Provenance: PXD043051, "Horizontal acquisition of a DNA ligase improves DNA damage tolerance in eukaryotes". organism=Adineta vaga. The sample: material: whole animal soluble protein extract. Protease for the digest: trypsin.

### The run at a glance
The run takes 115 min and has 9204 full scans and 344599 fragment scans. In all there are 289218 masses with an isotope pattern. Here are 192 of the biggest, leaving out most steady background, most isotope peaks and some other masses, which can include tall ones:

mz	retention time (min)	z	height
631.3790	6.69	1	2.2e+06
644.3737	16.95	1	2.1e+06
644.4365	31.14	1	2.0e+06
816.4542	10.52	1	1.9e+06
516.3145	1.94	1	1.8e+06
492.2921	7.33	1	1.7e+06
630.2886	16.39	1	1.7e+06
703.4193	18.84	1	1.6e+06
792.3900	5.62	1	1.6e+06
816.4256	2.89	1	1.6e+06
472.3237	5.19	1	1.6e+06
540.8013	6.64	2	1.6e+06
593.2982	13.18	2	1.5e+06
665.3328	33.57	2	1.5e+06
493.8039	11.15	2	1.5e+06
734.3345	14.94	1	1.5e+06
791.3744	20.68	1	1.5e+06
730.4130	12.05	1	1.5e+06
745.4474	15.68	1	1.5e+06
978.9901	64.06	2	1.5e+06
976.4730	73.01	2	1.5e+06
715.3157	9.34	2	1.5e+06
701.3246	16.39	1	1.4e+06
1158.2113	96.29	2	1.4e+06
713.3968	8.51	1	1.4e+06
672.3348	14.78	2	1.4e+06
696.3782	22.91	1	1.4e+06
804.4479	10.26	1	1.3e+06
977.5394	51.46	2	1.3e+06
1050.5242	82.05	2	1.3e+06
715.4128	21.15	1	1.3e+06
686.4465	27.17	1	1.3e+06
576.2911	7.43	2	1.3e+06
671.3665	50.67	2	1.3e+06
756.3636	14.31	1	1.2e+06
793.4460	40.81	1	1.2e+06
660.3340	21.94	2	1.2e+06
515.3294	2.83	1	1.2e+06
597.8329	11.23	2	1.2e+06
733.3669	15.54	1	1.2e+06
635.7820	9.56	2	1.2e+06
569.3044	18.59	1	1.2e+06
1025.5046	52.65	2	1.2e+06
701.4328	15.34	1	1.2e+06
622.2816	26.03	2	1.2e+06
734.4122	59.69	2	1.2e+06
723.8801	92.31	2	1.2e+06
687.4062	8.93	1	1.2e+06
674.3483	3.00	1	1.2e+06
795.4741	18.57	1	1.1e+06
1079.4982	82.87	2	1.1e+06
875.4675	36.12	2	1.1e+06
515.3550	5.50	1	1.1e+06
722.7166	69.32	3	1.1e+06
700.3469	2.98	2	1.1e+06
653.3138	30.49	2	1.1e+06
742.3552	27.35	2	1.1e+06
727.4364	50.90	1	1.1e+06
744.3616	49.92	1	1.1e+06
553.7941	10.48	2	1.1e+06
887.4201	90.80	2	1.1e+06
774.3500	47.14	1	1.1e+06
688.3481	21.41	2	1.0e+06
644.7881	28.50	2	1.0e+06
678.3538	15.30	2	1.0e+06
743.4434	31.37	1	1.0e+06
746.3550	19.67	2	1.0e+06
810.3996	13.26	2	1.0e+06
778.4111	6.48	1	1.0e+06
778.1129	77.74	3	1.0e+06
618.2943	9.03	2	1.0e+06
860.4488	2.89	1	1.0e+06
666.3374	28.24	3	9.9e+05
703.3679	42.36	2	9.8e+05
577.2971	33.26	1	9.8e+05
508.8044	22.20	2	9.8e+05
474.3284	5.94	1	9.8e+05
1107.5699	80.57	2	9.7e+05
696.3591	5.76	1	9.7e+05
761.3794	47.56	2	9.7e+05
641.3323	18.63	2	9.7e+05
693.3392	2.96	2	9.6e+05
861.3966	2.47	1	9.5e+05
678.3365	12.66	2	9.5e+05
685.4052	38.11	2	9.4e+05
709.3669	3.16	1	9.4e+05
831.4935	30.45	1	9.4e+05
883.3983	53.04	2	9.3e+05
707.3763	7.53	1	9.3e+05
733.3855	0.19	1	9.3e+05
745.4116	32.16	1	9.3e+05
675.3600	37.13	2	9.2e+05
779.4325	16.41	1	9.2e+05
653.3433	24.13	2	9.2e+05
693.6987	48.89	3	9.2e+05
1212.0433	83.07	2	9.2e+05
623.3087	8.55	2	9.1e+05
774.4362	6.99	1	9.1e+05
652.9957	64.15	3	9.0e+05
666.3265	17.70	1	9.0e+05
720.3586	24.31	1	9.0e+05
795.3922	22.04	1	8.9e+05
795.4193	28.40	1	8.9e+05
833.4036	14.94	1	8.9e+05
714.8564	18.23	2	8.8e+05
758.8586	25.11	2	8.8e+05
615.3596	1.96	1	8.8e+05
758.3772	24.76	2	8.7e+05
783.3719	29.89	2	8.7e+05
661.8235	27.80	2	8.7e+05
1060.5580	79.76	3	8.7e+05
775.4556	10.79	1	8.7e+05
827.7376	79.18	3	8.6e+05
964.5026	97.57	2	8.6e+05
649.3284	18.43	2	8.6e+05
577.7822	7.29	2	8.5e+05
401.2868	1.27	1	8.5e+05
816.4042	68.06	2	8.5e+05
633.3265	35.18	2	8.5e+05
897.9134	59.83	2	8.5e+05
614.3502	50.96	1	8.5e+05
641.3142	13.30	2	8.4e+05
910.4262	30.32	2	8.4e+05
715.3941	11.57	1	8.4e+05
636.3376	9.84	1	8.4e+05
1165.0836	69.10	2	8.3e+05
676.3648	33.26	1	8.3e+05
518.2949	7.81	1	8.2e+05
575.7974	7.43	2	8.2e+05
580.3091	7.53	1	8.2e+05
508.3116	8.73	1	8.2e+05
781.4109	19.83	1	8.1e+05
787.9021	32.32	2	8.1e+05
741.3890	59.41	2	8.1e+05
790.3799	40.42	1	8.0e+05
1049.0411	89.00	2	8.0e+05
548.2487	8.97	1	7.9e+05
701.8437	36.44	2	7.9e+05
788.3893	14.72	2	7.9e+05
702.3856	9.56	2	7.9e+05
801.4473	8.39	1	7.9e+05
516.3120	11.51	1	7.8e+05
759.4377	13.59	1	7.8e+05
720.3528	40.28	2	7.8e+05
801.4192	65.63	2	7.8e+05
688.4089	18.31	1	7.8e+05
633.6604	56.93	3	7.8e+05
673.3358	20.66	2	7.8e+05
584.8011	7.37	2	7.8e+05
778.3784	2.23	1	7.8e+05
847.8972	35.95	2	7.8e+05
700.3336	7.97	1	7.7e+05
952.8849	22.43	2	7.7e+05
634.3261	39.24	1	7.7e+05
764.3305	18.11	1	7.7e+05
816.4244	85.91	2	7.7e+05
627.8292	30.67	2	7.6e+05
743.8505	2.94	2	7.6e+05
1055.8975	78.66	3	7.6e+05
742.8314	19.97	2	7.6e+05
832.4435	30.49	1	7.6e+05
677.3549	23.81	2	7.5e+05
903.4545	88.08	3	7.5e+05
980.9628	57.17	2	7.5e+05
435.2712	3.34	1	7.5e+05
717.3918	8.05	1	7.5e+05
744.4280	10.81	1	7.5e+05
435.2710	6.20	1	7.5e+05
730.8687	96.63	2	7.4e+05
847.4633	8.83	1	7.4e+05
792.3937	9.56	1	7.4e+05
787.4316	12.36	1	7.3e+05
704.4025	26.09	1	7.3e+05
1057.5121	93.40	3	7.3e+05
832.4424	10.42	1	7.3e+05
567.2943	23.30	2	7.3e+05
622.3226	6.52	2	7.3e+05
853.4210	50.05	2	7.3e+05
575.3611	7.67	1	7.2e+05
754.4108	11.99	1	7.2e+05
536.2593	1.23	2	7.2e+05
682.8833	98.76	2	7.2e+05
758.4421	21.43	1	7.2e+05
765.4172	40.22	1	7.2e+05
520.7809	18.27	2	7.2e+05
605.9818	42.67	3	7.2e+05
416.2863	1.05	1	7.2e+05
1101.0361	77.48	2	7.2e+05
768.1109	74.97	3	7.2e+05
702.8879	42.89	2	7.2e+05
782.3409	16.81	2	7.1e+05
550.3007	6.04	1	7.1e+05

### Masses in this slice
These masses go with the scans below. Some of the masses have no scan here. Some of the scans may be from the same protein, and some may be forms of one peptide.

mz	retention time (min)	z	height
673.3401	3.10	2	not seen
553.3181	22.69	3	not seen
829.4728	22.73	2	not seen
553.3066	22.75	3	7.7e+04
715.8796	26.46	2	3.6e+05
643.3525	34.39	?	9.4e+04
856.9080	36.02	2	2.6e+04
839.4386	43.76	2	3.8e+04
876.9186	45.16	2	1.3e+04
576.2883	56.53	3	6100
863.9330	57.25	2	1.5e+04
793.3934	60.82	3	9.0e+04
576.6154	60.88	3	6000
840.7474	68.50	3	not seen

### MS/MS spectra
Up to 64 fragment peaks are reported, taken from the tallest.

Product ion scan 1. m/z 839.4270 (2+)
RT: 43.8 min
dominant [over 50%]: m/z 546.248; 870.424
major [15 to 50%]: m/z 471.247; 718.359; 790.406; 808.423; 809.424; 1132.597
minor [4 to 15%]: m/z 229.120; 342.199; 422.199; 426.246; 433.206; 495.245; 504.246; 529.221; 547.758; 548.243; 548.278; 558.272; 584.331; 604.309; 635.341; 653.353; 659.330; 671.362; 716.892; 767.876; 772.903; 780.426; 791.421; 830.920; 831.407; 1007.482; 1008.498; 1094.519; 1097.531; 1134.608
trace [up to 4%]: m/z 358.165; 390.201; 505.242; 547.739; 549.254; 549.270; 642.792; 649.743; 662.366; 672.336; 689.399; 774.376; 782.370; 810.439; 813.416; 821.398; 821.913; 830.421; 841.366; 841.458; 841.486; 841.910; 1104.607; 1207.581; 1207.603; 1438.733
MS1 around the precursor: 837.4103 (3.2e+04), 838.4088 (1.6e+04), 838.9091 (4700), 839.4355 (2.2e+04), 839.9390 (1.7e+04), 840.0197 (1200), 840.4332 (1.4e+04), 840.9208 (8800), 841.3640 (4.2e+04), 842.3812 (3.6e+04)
Top hit: LEVELSHPNIPNC(cam)R, 99%
From: Uncharacterized protein (EDS130_LOCUS24124, A0A814UUX1, Adineta ricciae)
Identified fragments: 546.248 is y(4)+; 659.330 is y(5)+; 870.424 is y(7)+; 1007.482 is y(8)+; 504.246 is y(8)++; 1094.519 is y(9)+; 547.758 is y(9)++; 1207.603 is y(10)+; 604.309 is y(10)++; 718.359 is y(12)++; 342.199 is b(3)+; 471.247 is b(4)+; 584.331 is b(5)+; 671.362 is b(6)+; 808.423 is b(7)+; 1132.597 is b(10)+; 529.221 is y(4)-NH3+; 774.376 is y(13)-NH3++; 653.353 is b(6)-H2O+; 790.406 is b(7)-H2O+; 780.426 is a(7)+; 1104.607 is a(10)+; 830.421 is parent-H2O++; 830.920 is parent-NH3++; 229.120 is int. EV

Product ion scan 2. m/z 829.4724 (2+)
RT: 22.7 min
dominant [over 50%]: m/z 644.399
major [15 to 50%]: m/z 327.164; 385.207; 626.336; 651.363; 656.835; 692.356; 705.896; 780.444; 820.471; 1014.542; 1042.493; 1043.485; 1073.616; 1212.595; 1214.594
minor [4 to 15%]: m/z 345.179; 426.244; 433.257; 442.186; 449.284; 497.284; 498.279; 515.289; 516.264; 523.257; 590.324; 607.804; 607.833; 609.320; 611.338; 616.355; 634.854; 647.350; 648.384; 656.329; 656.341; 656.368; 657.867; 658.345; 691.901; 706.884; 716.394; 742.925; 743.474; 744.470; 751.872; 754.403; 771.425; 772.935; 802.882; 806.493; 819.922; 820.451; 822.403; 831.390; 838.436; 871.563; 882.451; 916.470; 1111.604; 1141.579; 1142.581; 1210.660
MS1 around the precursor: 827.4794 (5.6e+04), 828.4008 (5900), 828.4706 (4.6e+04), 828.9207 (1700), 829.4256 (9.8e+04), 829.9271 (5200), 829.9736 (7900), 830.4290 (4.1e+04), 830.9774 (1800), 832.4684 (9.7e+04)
Top hit: VKEVESDKVPVTVTK, 50%; or VKDIESDKVPVTVTK, 20%; or VKD(me)VESDKVPVTVTK, 10%; or something unlisted, 20%
From: Uncharacterized protein (EDS130_LOCUS24124, A0A814UUX1, Adineta ricciae), if the peptide is right
Identified fragments for the first candidate: 644.399 is y(6)+; 743.474 is y(7)+; 871.563 is y(8)+; 1073.616 is y(10)+; 651.363 is y(12)++; 1014.542 is b(9)+; 1111.604 is b(10)+; 1210.660 is b(11)+; 656.368 is b(12)++; 705.896 is b(13)++; 706.884 is y(13)-H2O++; 771.425 is y(14)-NH3++; 647.350 is b(12)-H2O++; 820.471 is parent-H2O++

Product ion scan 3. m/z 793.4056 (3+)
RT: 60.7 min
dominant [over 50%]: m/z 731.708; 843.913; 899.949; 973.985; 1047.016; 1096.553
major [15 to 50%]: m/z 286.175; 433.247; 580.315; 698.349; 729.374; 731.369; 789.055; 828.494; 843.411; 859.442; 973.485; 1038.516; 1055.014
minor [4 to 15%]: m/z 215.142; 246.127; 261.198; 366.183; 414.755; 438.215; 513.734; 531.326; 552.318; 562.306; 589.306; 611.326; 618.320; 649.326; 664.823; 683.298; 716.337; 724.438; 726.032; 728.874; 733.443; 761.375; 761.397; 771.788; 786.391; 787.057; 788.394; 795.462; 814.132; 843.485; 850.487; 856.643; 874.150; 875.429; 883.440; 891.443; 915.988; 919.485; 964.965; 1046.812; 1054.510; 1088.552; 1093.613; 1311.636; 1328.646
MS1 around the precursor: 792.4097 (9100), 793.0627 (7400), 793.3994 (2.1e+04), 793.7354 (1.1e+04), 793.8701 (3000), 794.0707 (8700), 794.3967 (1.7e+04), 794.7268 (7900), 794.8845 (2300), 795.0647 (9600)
Top hit: SVVFFLNDKPLNENEDDRVK, 99%
From: Uncharacterized protein (EDS130_LOCUS24124, A0A814UUX1, Adineta ricciae)
Identified fragments: 761.375 is y(6)+; 875.429 is y(7)+; 438.215 is y(7)++; 1328.646 is y(11)+; 664.823 is y(11)++; 728.874 is y(12)++; 786.391 is y(13)++; 843.411 is y(14)++; 899.949 is y(15)++; 973.485 is y(16)++; 1047.016 is y(17)++; 698.349 is y(17)+++; 1096.553 is y(18)++; 731.369 is y(18)+++; 286.175 is b(3)+; 433.247 is b(4)+; 580.315 is b(5)+; 1311.636 is y(11)-NH3+; 891.443 is y(15)-NH3++; 964.965 is y(16)-NH3++; 1038.516 is y(17)-NH3++; 562.306 is b(5)-H2O+; 552.318 is a(5)+; 843.913 is y(14)++ isotope; 973.985 is y(16)++ isotope

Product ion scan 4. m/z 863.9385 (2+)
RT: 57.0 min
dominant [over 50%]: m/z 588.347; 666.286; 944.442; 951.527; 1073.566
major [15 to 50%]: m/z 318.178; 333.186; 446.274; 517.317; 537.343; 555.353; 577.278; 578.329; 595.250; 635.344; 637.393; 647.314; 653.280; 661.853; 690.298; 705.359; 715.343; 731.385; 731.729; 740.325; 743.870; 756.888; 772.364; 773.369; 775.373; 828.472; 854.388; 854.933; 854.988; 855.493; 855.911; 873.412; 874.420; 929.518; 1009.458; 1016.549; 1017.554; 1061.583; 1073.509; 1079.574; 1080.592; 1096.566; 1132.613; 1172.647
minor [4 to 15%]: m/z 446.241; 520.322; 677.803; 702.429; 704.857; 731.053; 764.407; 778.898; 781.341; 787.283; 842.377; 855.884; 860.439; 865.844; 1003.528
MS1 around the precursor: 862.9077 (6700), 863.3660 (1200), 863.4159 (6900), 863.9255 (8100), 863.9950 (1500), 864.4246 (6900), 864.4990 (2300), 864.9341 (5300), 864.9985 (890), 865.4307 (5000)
Top hit: VDNEHAPVTWFINGK, 98%
From: Uncharacterized protein (EDS130_LOCUS24124, A0A814UUX1, Adineta ricciae)
Identified fragments: 318.178 is y(3)+; 578.329 is y(5)+; 764.407 is y(6)+; 1061.583 is y(9)+; 1132.613 is y(10)+; 635.344 is y(11)++; 756.888 is y(13)++; 595.250 is b(5)+; 666.286 is b(6)+; 854.933 is parent-H2O++
Looks chimeric with: VAFSNQQSYIAAISAR, 2+, precursor 863.45. Ions: 446.274 is y(4)+; 588.347 is y(6)+; 647.314 is b(6)+; 775.373 is b(7)+; 951.527 is y(9)+

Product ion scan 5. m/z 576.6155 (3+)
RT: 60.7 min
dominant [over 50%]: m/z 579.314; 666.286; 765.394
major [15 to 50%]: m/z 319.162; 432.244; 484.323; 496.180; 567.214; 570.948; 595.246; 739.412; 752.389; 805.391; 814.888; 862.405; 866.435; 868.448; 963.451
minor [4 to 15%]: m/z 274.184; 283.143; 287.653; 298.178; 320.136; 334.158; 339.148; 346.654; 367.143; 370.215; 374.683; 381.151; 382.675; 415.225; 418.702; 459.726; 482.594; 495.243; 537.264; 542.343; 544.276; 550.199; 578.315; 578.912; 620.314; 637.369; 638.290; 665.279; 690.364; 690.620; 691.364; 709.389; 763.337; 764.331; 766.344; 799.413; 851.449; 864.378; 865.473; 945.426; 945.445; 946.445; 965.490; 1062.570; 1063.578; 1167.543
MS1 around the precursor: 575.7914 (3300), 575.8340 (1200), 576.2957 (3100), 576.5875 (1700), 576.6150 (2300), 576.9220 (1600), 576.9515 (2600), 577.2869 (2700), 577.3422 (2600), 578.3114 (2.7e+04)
Top hit: VDNEHAPVTWFIN(deam)GK, 90%
From: Uncharacterized protein (EDS130_LOCUS24124, A0A814UUX1, Adineta ricciae)
Identified fragments: 319.162 is y(3)+; 432.244 is y(4)+; 579.314 is y(5)+; 765.394 is y(6)+; 866.435 is y(7)+; 1062.570 is y(9)+; 814.888 is y(14)++; 595.246 is b(5)+; 666.286 is b(6)+; 763.337 is b(7)+; 862.405 is b(8)+; 963.451 is b(9)+; 374.683 is y(6)-NH3++; 945.445 is b(9)-H2O+; 638.290 is a(6)+; 570.948 is parent-NH3+++; 298.178 is int. PVT; 334.158 is int. WF; 381.151 is int. NEH; 496.180 is int. DNEH; 946.445 is b(9)-H2O+ isotope

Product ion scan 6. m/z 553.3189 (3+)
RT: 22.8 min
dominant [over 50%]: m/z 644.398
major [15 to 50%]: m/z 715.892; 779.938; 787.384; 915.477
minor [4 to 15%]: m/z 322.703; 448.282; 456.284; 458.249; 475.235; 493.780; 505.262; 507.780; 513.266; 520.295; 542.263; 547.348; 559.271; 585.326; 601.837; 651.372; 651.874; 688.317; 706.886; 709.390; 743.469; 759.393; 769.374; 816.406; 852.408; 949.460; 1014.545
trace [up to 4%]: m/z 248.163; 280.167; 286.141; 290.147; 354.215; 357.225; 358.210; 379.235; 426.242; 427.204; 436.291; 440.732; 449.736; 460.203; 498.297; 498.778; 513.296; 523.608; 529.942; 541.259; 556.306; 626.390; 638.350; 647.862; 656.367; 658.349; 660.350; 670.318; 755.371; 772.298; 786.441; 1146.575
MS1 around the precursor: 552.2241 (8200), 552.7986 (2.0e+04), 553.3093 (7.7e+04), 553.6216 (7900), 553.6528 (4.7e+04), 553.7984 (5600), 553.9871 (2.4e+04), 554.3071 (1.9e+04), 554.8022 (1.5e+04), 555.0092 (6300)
Top hit: not identified

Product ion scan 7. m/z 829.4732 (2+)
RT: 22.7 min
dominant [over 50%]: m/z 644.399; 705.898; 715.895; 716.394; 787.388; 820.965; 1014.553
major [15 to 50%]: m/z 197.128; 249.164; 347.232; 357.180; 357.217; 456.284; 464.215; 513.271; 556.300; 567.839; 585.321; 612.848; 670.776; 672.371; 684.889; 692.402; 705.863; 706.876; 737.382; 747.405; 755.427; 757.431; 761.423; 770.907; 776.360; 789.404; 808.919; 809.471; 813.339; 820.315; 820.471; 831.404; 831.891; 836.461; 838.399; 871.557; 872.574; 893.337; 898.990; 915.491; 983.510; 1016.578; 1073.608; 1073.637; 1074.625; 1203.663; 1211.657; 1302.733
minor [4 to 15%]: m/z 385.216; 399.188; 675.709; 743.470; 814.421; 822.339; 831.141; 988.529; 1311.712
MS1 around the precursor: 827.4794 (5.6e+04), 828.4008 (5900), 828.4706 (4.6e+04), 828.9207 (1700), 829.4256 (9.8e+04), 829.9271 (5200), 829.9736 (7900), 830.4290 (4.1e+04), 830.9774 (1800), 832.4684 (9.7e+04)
Top hit: VKEVESDKVPVTVTK, 45%; or VKD(me)VESDKVPVTVTK, 40%
From: Uncharacterized protein (EDS130_LOCUS24124, A0A814UUX1, Adineta ricciae), if the peptide is right
Identified fragments for the first candidate: 347.232 is y(3)+; 644.399 is y(6)+; 743.470 is y(7)+; 871.557 is y(8)+; 1073.608 is y(10)+; 715.895 is y(13)++; 357.217 is b(3)+; 456.284 is b(4)+; 585.321 is b(5)+; 787.388 is b(7)+; 915.491 is b(8)+; 1014.553 is b(9)+; 556.300 is b(10)++; 1311.712 is b(12)+; 705.898 is b(13)++; 706.876 is y(13)-H2O++; 747.405 is b(14)-H2O++; 820.471 is parent-H2O++; 820.965 is parent-NH3++; 197.128 is int. VP

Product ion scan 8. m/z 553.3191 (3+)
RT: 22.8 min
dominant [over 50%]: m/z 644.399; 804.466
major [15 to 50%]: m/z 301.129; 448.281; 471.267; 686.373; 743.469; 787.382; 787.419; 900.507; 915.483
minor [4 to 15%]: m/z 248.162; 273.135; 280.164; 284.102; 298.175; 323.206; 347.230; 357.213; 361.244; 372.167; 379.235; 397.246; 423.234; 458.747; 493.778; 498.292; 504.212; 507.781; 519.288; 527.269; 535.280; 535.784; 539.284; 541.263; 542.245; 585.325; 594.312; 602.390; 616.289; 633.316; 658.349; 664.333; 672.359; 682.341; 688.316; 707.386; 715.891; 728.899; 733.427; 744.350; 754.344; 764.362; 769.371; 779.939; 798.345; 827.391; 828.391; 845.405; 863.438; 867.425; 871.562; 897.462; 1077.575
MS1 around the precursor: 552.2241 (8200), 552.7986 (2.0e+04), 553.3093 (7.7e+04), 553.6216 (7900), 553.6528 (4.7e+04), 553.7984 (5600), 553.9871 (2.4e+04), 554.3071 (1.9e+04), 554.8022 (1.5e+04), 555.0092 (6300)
Top hit: VKEVESDKVPVTVTK, 80%; or VKDIESDKVPVTVTK, 15%
From: Uncharacterized protein (EDS130_LOCUS24124, A0A814UUX1, Adineta ricciae), if the peptide is right
Identified fragments for the first candidate: 248.162 is y(2)+; 347.230 is y(3)+; 448.281 is y(4)+; 644.399 is y(6)+; 743.469 is y(7)+; 871.562 is y(8)+; 715.891 is y(13)++; 779.939 is y(14)++; 357.213 is b(3)+; 585.325 is b(5)+; 672.359 is b(6)+; 787.382 is b(7)+; 915.483 is b(8)+; 507.781 is b(9)++; 707.386 is y(13)-NH3++; 769.371 is b(7)-H2O+; 897.462 is b(8)-H2O+; 280.164 is int. PVT-H2O; 298.175 is int. PVT; 397.246 is int. VPVT; 498.292 is int. PVTVT

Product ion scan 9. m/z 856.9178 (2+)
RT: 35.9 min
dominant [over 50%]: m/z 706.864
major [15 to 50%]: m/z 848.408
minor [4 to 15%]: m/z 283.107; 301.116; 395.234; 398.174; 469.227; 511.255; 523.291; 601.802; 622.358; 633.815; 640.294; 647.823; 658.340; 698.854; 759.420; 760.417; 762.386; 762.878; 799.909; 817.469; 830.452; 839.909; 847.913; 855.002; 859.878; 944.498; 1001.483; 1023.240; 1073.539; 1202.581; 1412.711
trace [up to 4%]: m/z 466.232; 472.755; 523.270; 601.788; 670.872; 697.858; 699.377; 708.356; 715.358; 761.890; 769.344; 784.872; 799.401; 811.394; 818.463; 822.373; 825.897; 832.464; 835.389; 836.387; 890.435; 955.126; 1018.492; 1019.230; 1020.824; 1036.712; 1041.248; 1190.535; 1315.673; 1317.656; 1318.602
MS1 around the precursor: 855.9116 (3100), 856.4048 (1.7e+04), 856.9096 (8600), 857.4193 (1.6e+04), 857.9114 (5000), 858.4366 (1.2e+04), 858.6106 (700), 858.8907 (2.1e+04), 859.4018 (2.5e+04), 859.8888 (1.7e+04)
Top hit: DGQPVEENAHIQFTK, 60%; or something unlisted, 40%
From: Uncharacterized protein (EDS130_LOCUS24124, A0A814UUX1, Adineta ricciae), if the peptide is right
Identified fragments: 395.234 is y(3)+; 523.291 is y(4)+; 1315.673 is y(11)+; 658.340 is y(11)++; 1412.711 is y(12)+; 706.864 is y(12)++; 799.401 is y(14)++; 301.116 is b(3)+; 398.174 is b(4)+; 1190.535 is b(11)+; 1318.602 is b(12)+; 697.858 is y(12)-H2O++; 761.890 is y(13)-H2O++; 762.386 is y(13)-NH3++; 283.107 is b(3)-H2O+; 847.913 is parent-H2O++; 848.408 is parent-NH3++; 640.294 is int. PVEENA

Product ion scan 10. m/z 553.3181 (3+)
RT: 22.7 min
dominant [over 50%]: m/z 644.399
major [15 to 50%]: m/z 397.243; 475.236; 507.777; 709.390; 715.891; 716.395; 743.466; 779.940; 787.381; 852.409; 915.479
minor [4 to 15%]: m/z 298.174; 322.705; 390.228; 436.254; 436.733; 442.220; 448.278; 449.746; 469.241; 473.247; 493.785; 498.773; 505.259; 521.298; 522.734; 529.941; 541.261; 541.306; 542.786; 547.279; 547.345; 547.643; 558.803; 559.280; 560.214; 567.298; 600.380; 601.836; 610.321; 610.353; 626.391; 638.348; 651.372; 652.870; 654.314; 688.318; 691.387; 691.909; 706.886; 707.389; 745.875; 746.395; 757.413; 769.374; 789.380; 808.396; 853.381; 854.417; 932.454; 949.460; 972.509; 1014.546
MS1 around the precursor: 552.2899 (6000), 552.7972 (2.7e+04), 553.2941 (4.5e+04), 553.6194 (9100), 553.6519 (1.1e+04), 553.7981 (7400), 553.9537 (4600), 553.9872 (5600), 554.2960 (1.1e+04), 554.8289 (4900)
Top hit: VKEVESDKVPVTVTK, 75%; or VKDIESDKVPVTVTK, 25%
From: Uncharacterized protein (EDS130_LOCUS24124, A0A814UUX1, Adineta ricciae), if the peptide is right
Identified fragments for the first candidate: 448.278 is y(4)+; 547.345 is y(5)+; 644.399 is y(6)+; 322.705 is y(6)++; 743.466 is y(7)+; 601.836 is y(11)++; 651.372 is y(12)++; 715.891 is y(13)++; 779.940 is y(14)++; 787.381 is b(7)+; 915.479 is b(8)+; 1014.546 is b(9)+; 507.777 is b(9)++; 626.391 is y(6)-H2O+; 706.886 is y(13)-H2O++; 769.374 is b(7)-H2O+; 498.773 is b(9)-H2O++; 547.643 is parent-NH3+++; 298.174 is int. PVT; 397.243 is int. VPVT; 707.389 is y(13)-H2O++ isotope; 716.395 is y(13)++ isotope

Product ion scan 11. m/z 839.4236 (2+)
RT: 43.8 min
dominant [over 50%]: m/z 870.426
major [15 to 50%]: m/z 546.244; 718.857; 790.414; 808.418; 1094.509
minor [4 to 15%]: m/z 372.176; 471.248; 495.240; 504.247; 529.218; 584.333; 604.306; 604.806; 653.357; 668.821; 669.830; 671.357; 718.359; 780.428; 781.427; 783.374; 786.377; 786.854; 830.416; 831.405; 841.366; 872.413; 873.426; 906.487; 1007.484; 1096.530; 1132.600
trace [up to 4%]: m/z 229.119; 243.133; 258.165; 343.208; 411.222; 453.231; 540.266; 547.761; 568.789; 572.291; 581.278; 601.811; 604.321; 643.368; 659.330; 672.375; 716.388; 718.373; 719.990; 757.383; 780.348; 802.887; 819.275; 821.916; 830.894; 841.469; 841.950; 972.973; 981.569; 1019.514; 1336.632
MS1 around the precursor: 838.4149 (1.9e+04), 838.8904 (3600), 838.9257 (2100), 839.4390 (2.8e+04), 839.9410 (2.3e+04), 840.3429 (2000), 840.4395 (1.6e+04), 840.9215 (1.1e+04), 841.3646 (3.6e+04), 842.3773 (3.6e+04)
Same precursor as scan 1 and at about the same time. Recurring here: that scan's y(5)+, y(7)+, y(8)+, y(8)++, y(9)+, y(9)++, y(10)++ and y(12)++.
Top hit: LEVELSHPNIPNC(cam)R, 99%
From: Uncharacterized protein (EDS130_LOCUS24124, A0A814UUX1, Adineta ricciae)
Identified fragments: 546.244 is y(4)+; 659.330 is y(5)+; 870.426 is y(7)+; 1007.484 is y(8)+; 504.247 is y(8)++; 1094.509 is y(9)+; 547.761 is y(9)++; 604.306 is y(10)++; 1336.632 is y(11)+; 668.821 is y(11)++; 718.359 is y(12)++; 243.133 is b(2)+; 471.248 is b(4)+; 584.333 is b(5)+; 671.357 is b(6)+; 808.418 is b(7)+; 1019.514 is b(9)+; 1132.600 is b(10)+; 529.218 is y(4)-NH3+; 453.231 is b(4)-H2O+; 653.357 is b(6)-H2O+; 790.414 is b(7)-H2O+; 643.368 is a(6)+; 780.428 is a(7)+; 830.416 is parent-H2O++; 229.119 is int. EV

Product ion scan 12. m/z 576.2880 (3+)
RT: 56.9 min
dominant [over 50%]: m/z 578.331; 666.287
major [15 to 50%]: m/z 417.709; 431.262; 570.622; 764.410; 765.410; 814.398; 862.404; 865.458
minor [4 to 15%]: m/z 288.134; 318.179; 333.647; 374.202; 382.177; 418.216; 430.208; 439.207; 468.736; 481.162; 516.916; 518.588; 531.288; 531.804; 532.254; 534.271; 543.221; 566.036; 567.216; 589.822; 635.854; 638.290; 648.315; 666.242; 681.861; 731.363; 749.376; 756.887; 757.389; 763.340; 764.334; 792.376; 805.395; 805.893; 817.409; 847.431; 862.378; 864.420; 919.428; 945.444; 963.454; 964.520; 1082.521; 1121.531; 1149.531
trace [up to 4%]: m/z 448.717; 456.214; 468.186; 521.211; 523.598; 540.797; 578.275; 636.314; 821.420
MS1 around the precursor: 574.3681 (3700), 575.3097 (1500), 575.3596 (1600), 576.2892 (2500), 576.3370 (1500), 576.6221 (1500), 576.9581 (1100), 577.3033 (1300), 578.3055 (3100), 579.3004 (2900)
The same neutral mass as scan 4, at another charge and at about the same time. Recurring here: that scan's b(6)+, y(3)+, y(5)+, y(6)+ and y(13)++.
Top hit: VDNEHAPVTWFINGK, 99%
From: Uncharacterized protein (EDS130_LOCUS24124, A0A814UUX1, Adineta ricciae)
Identified fragments: 318.179 is y(3)+; 431.262 is y(4)+; 578.331 is y(5)+; 764.410 is y(6)+; 865.458 is y(7)+; 964.520 is y(8)+; 531.288 is y(9)++; 756.887 is y(13)++; 814.398 is y(14)++; 666.287 is b(6)+; 333.647 is b(6)++; 763.340 is b(7)+; 382.177 is b(7)++; 862.404 is b(8)+; 963.454 is b(9)+; 1149.531 is b(10)+; 374.202 is y(6)-NH3++; 805.395 is y(14)-H2O++; 805.893 is y(14)-NH3++; 945.444 is b(9)-H2O+; 638.290 is a(6)+; 570.622 is parent-NH3+++; 288.134 is int. TW; 534.271 is int. VTWF; 757.389 is y(13)++ isotope

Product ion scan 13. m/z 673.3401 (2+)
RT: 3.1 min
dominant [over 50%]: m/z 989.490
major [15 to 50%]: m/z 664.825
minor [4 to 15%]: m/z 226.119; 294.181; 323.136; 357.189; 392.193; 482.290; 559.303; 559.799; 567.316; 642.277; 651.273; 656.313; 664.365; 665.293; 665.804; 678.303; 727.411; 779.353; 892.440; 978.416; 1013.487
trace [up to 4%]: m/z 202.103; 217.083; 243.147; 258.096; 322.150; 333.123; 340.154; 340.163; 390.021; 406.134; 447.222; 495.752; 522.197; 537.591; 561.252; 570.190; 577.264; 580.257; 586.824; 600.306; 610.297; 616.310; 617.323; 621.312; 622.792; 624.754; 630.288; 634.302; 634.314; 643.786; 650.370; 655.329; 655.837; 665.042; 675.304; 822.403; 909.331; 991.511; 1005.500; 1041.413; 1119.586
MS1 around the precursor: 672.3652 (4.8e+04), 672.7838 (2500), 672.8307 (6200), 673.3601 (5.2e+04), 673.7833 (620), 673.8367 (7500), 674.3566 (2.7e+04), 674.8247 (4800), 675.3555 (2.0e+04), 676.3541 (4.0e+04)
Top hit: none found

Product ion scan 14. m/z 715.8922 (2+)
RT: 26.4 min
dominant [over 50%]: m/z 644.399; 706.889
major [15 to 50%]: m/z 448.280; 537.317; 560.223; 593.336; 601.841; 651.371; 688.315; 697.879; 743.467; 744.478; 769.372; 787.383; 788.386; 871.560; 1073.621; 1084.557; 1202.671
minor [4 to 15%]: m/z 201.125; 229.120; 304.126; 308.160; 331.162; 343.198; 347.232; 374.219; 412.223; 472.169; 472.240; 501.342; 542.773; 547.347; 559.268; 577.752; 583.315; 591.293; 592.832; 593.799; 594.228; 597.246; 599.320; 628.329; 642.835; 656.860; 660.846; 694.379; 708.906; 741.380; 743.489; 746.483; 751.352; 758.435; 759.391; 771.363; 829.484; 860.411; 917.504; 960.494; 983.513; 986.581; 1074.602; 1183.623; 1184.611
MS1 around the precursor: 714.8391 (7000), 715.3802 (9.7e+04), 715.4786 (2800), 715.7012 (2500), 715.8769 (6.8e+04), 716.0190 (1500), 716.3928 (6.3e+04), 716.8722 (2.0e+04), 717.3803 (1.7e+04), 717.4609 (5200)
Top hit: no reliable match

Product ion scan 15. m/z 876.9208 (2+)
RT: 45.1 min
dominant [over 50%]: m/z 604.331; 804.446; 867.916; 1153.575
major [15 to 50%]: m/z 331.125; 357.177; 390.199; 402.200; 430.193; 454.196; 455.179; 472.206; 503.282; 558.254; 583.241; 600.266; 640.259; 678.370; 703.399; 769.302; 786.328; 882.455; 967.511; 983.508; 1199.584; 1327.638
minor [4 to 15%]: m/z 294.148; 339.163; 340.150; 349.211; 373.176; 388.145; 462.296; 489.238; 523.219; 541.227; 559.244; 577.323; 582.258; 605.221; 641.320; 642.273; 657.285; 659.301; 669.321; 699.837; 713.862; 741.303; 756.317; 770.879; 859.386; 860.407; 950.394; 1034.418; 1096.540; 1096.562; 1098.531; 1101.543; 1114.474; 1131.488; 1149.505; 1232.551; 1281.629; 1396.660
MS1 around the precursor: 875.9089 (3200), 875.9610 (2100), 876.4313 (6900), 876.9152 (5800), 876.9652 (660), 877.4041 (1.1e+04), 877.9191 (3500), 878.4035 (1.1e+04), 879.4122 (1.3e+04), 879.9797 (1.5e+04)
Top hit: QDIDQGEYTVTINEK, 50%; or QDLDQGEYTVTINEK, 50%
From: Uncharacterized protein (EDS130_LOCUS24124, A0A814UUX1, Adineta ricciae)
Identified fragments for the first candidate: 390.199 is y(3)+; 503.282 is y(4)+; 604.331 is y(5)+; 703.399 is y(6)+; 804.446 is y(7)+; 967.511 is y(8)+; 1096.562 is y(9)+; 1153.575 is y(10)+; 1281.629 is y(11)+; 641.320 is y(11)++; 1396.660 is y(12)+; 357.177 is b(3)+; 472.206 is b(4)+; 600.266 is b(5)+; 657.285 is b(6)+; 786.328 is b(7)+; 1149.505 is b(10)+; 373.176 is y(3)-NH3+; 339.163 is b(3)-H2O+; 340.150 is b(3)-NH3+; 454.196 is b(4)-H2O+; 455.179 is b(4)-NH3+; 582.258 is b(5)-H2O+; 583.241 is b(5)-NH3+; 640.259 is b(6)-NH3+; 769.302 is b(7)-NH3+; 1131.488 is b(10)-H2O+; 1232.551 is b(11)-H2O+; 867.916 is parent-H2O++

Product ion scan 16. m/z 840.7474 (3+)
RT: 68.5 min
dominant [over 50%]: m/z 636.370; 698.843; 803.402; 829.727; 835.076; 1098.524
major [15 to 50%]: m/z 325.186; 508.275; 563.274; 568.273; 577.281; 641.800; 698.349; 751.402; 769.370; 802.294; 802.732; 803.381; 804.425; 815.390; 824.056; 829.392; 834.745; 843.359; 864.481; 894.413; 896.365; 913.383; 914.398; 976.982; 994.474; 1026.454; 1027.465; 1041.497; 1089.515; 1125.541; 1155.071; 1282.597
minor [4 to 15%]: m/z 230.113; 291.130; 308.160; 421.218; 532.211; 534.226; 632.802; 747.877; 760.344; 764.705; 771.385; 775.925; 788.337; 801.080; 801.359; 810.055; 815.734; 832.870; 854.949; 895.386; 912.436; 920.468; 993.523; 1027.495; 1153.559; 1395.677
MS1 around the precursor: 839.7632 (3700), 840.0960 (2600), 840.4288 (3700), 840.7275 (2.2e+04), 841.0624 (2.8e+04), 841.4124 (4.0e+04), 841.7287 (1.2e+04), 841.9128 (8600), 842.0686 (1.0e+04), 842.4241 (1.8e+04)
Top hit: NPLNEDETLVLEC(cam)ELDKPTYK, 99%
From: Uncharacterized protein (EDS130_LOCUS24124, A0A814UUX1, Adineta ricciae)
Identified fragments: 508.275 is y(4)+; 636.370 is y(5)+; 751.402 is y(6)+; 864.481 is y(7)+; 993.523 is y(8)+; 1153.559 is y(9)+; 577.281 is y(9)++; 1282.597 is y(10)+; 641.800 is y(10)++; 1395.677 is y(11)+; 698.349 is y(11)++; 747.877 is y(12)++; 804.425 is y(13)++; 854.949 is y(14)++; 976.982 is y(16)++; 1041.497 is y(17)++; 1098.524 is y(18)++; 1155.071 is y(19)++; 802.732 is y(20)+++; 325.186 is b(3)+; 568.273 is b(5)+; 913.383 is b(8)+; 1026.454 is b(9)+; 1125.541 is b(10)+; 632.802 is y(10)-H2O++; 1089.515 is y(18)-H2O++; 308.160 is b(3)-NH3+; 421.218 is b(4)-H2O+; 895.386 is b(8)-H2O+; 896.365 is b(8)-NH3+; 834.745 is parent-H2O+++; 835.076 is parent-NH3+++; 532.211 is int. LEC(cam)E

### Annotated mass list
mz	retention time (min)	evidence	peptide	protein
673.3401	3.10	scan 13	not assigned	-
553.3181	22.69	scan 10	VKEVESDKVPVTVTK (uncertain)	Uncharacterized protein (A0A814UUX1), if the peptide is right
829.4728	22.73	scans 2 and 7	VKEVESDKVPVTVTK (only a guess)	Uncharacterized protein (A0A814UUX1), if the peptide is right
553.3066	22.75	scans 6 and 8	VKEVESDKVPVTVTK (uncertain)	Uncharacterized protein (A0A814UUX1), if the peptide is right
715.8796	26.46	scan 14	not assigned	-
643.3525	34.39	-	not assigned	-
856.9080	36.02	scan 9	DGQPVEENAHIQFTK (uncertain)	Uncharacterized protein (A0A814UUX1), if the peptide is right
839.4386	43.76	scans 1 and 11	LEVELSHPNIPNC(cam)R	Uncharacterized protein (A0A814UUX1)
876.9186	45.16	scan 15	QDIDQGEYTVTINEK (I or L uncertain)	Uncharacterized protein (A0A814UUX1)
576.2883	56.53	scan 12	VDNEHAPVTWFINGK	Uncharacterized protein (A0A814UUX1)
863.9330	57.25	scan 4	VDNEHAPVTWFINGK	Uncharacterized protein (A0A814UUX1)
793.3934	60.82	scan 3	SVVFFLNDKPLNENEDDRVK	Uncharacterized protein (A0A814UUX1)
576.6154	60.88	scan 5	VDNEHAPVTWFIN(deam)GK	Uncharacterized protein (A0A814UUX1)
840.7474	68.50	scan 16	NPLNEDETLVLEC(cam)ELDKPTYK	Uncharacterized protein (A0A814UUX1)

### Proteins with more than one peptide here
- Scans 1, 3, 4, 5, 11, 12, 15 and 16: 5 peptides of Uncharacterized protein (EDS130_LOCUS24124, A0A814UUX1, Adineta ricciae). These scans cover residues 9934-9974, 9991-10005, 10922-10935 and 11021-11035 of its 14971 residues. Scans 2, 7, 8, 9 and 10 may belong here too.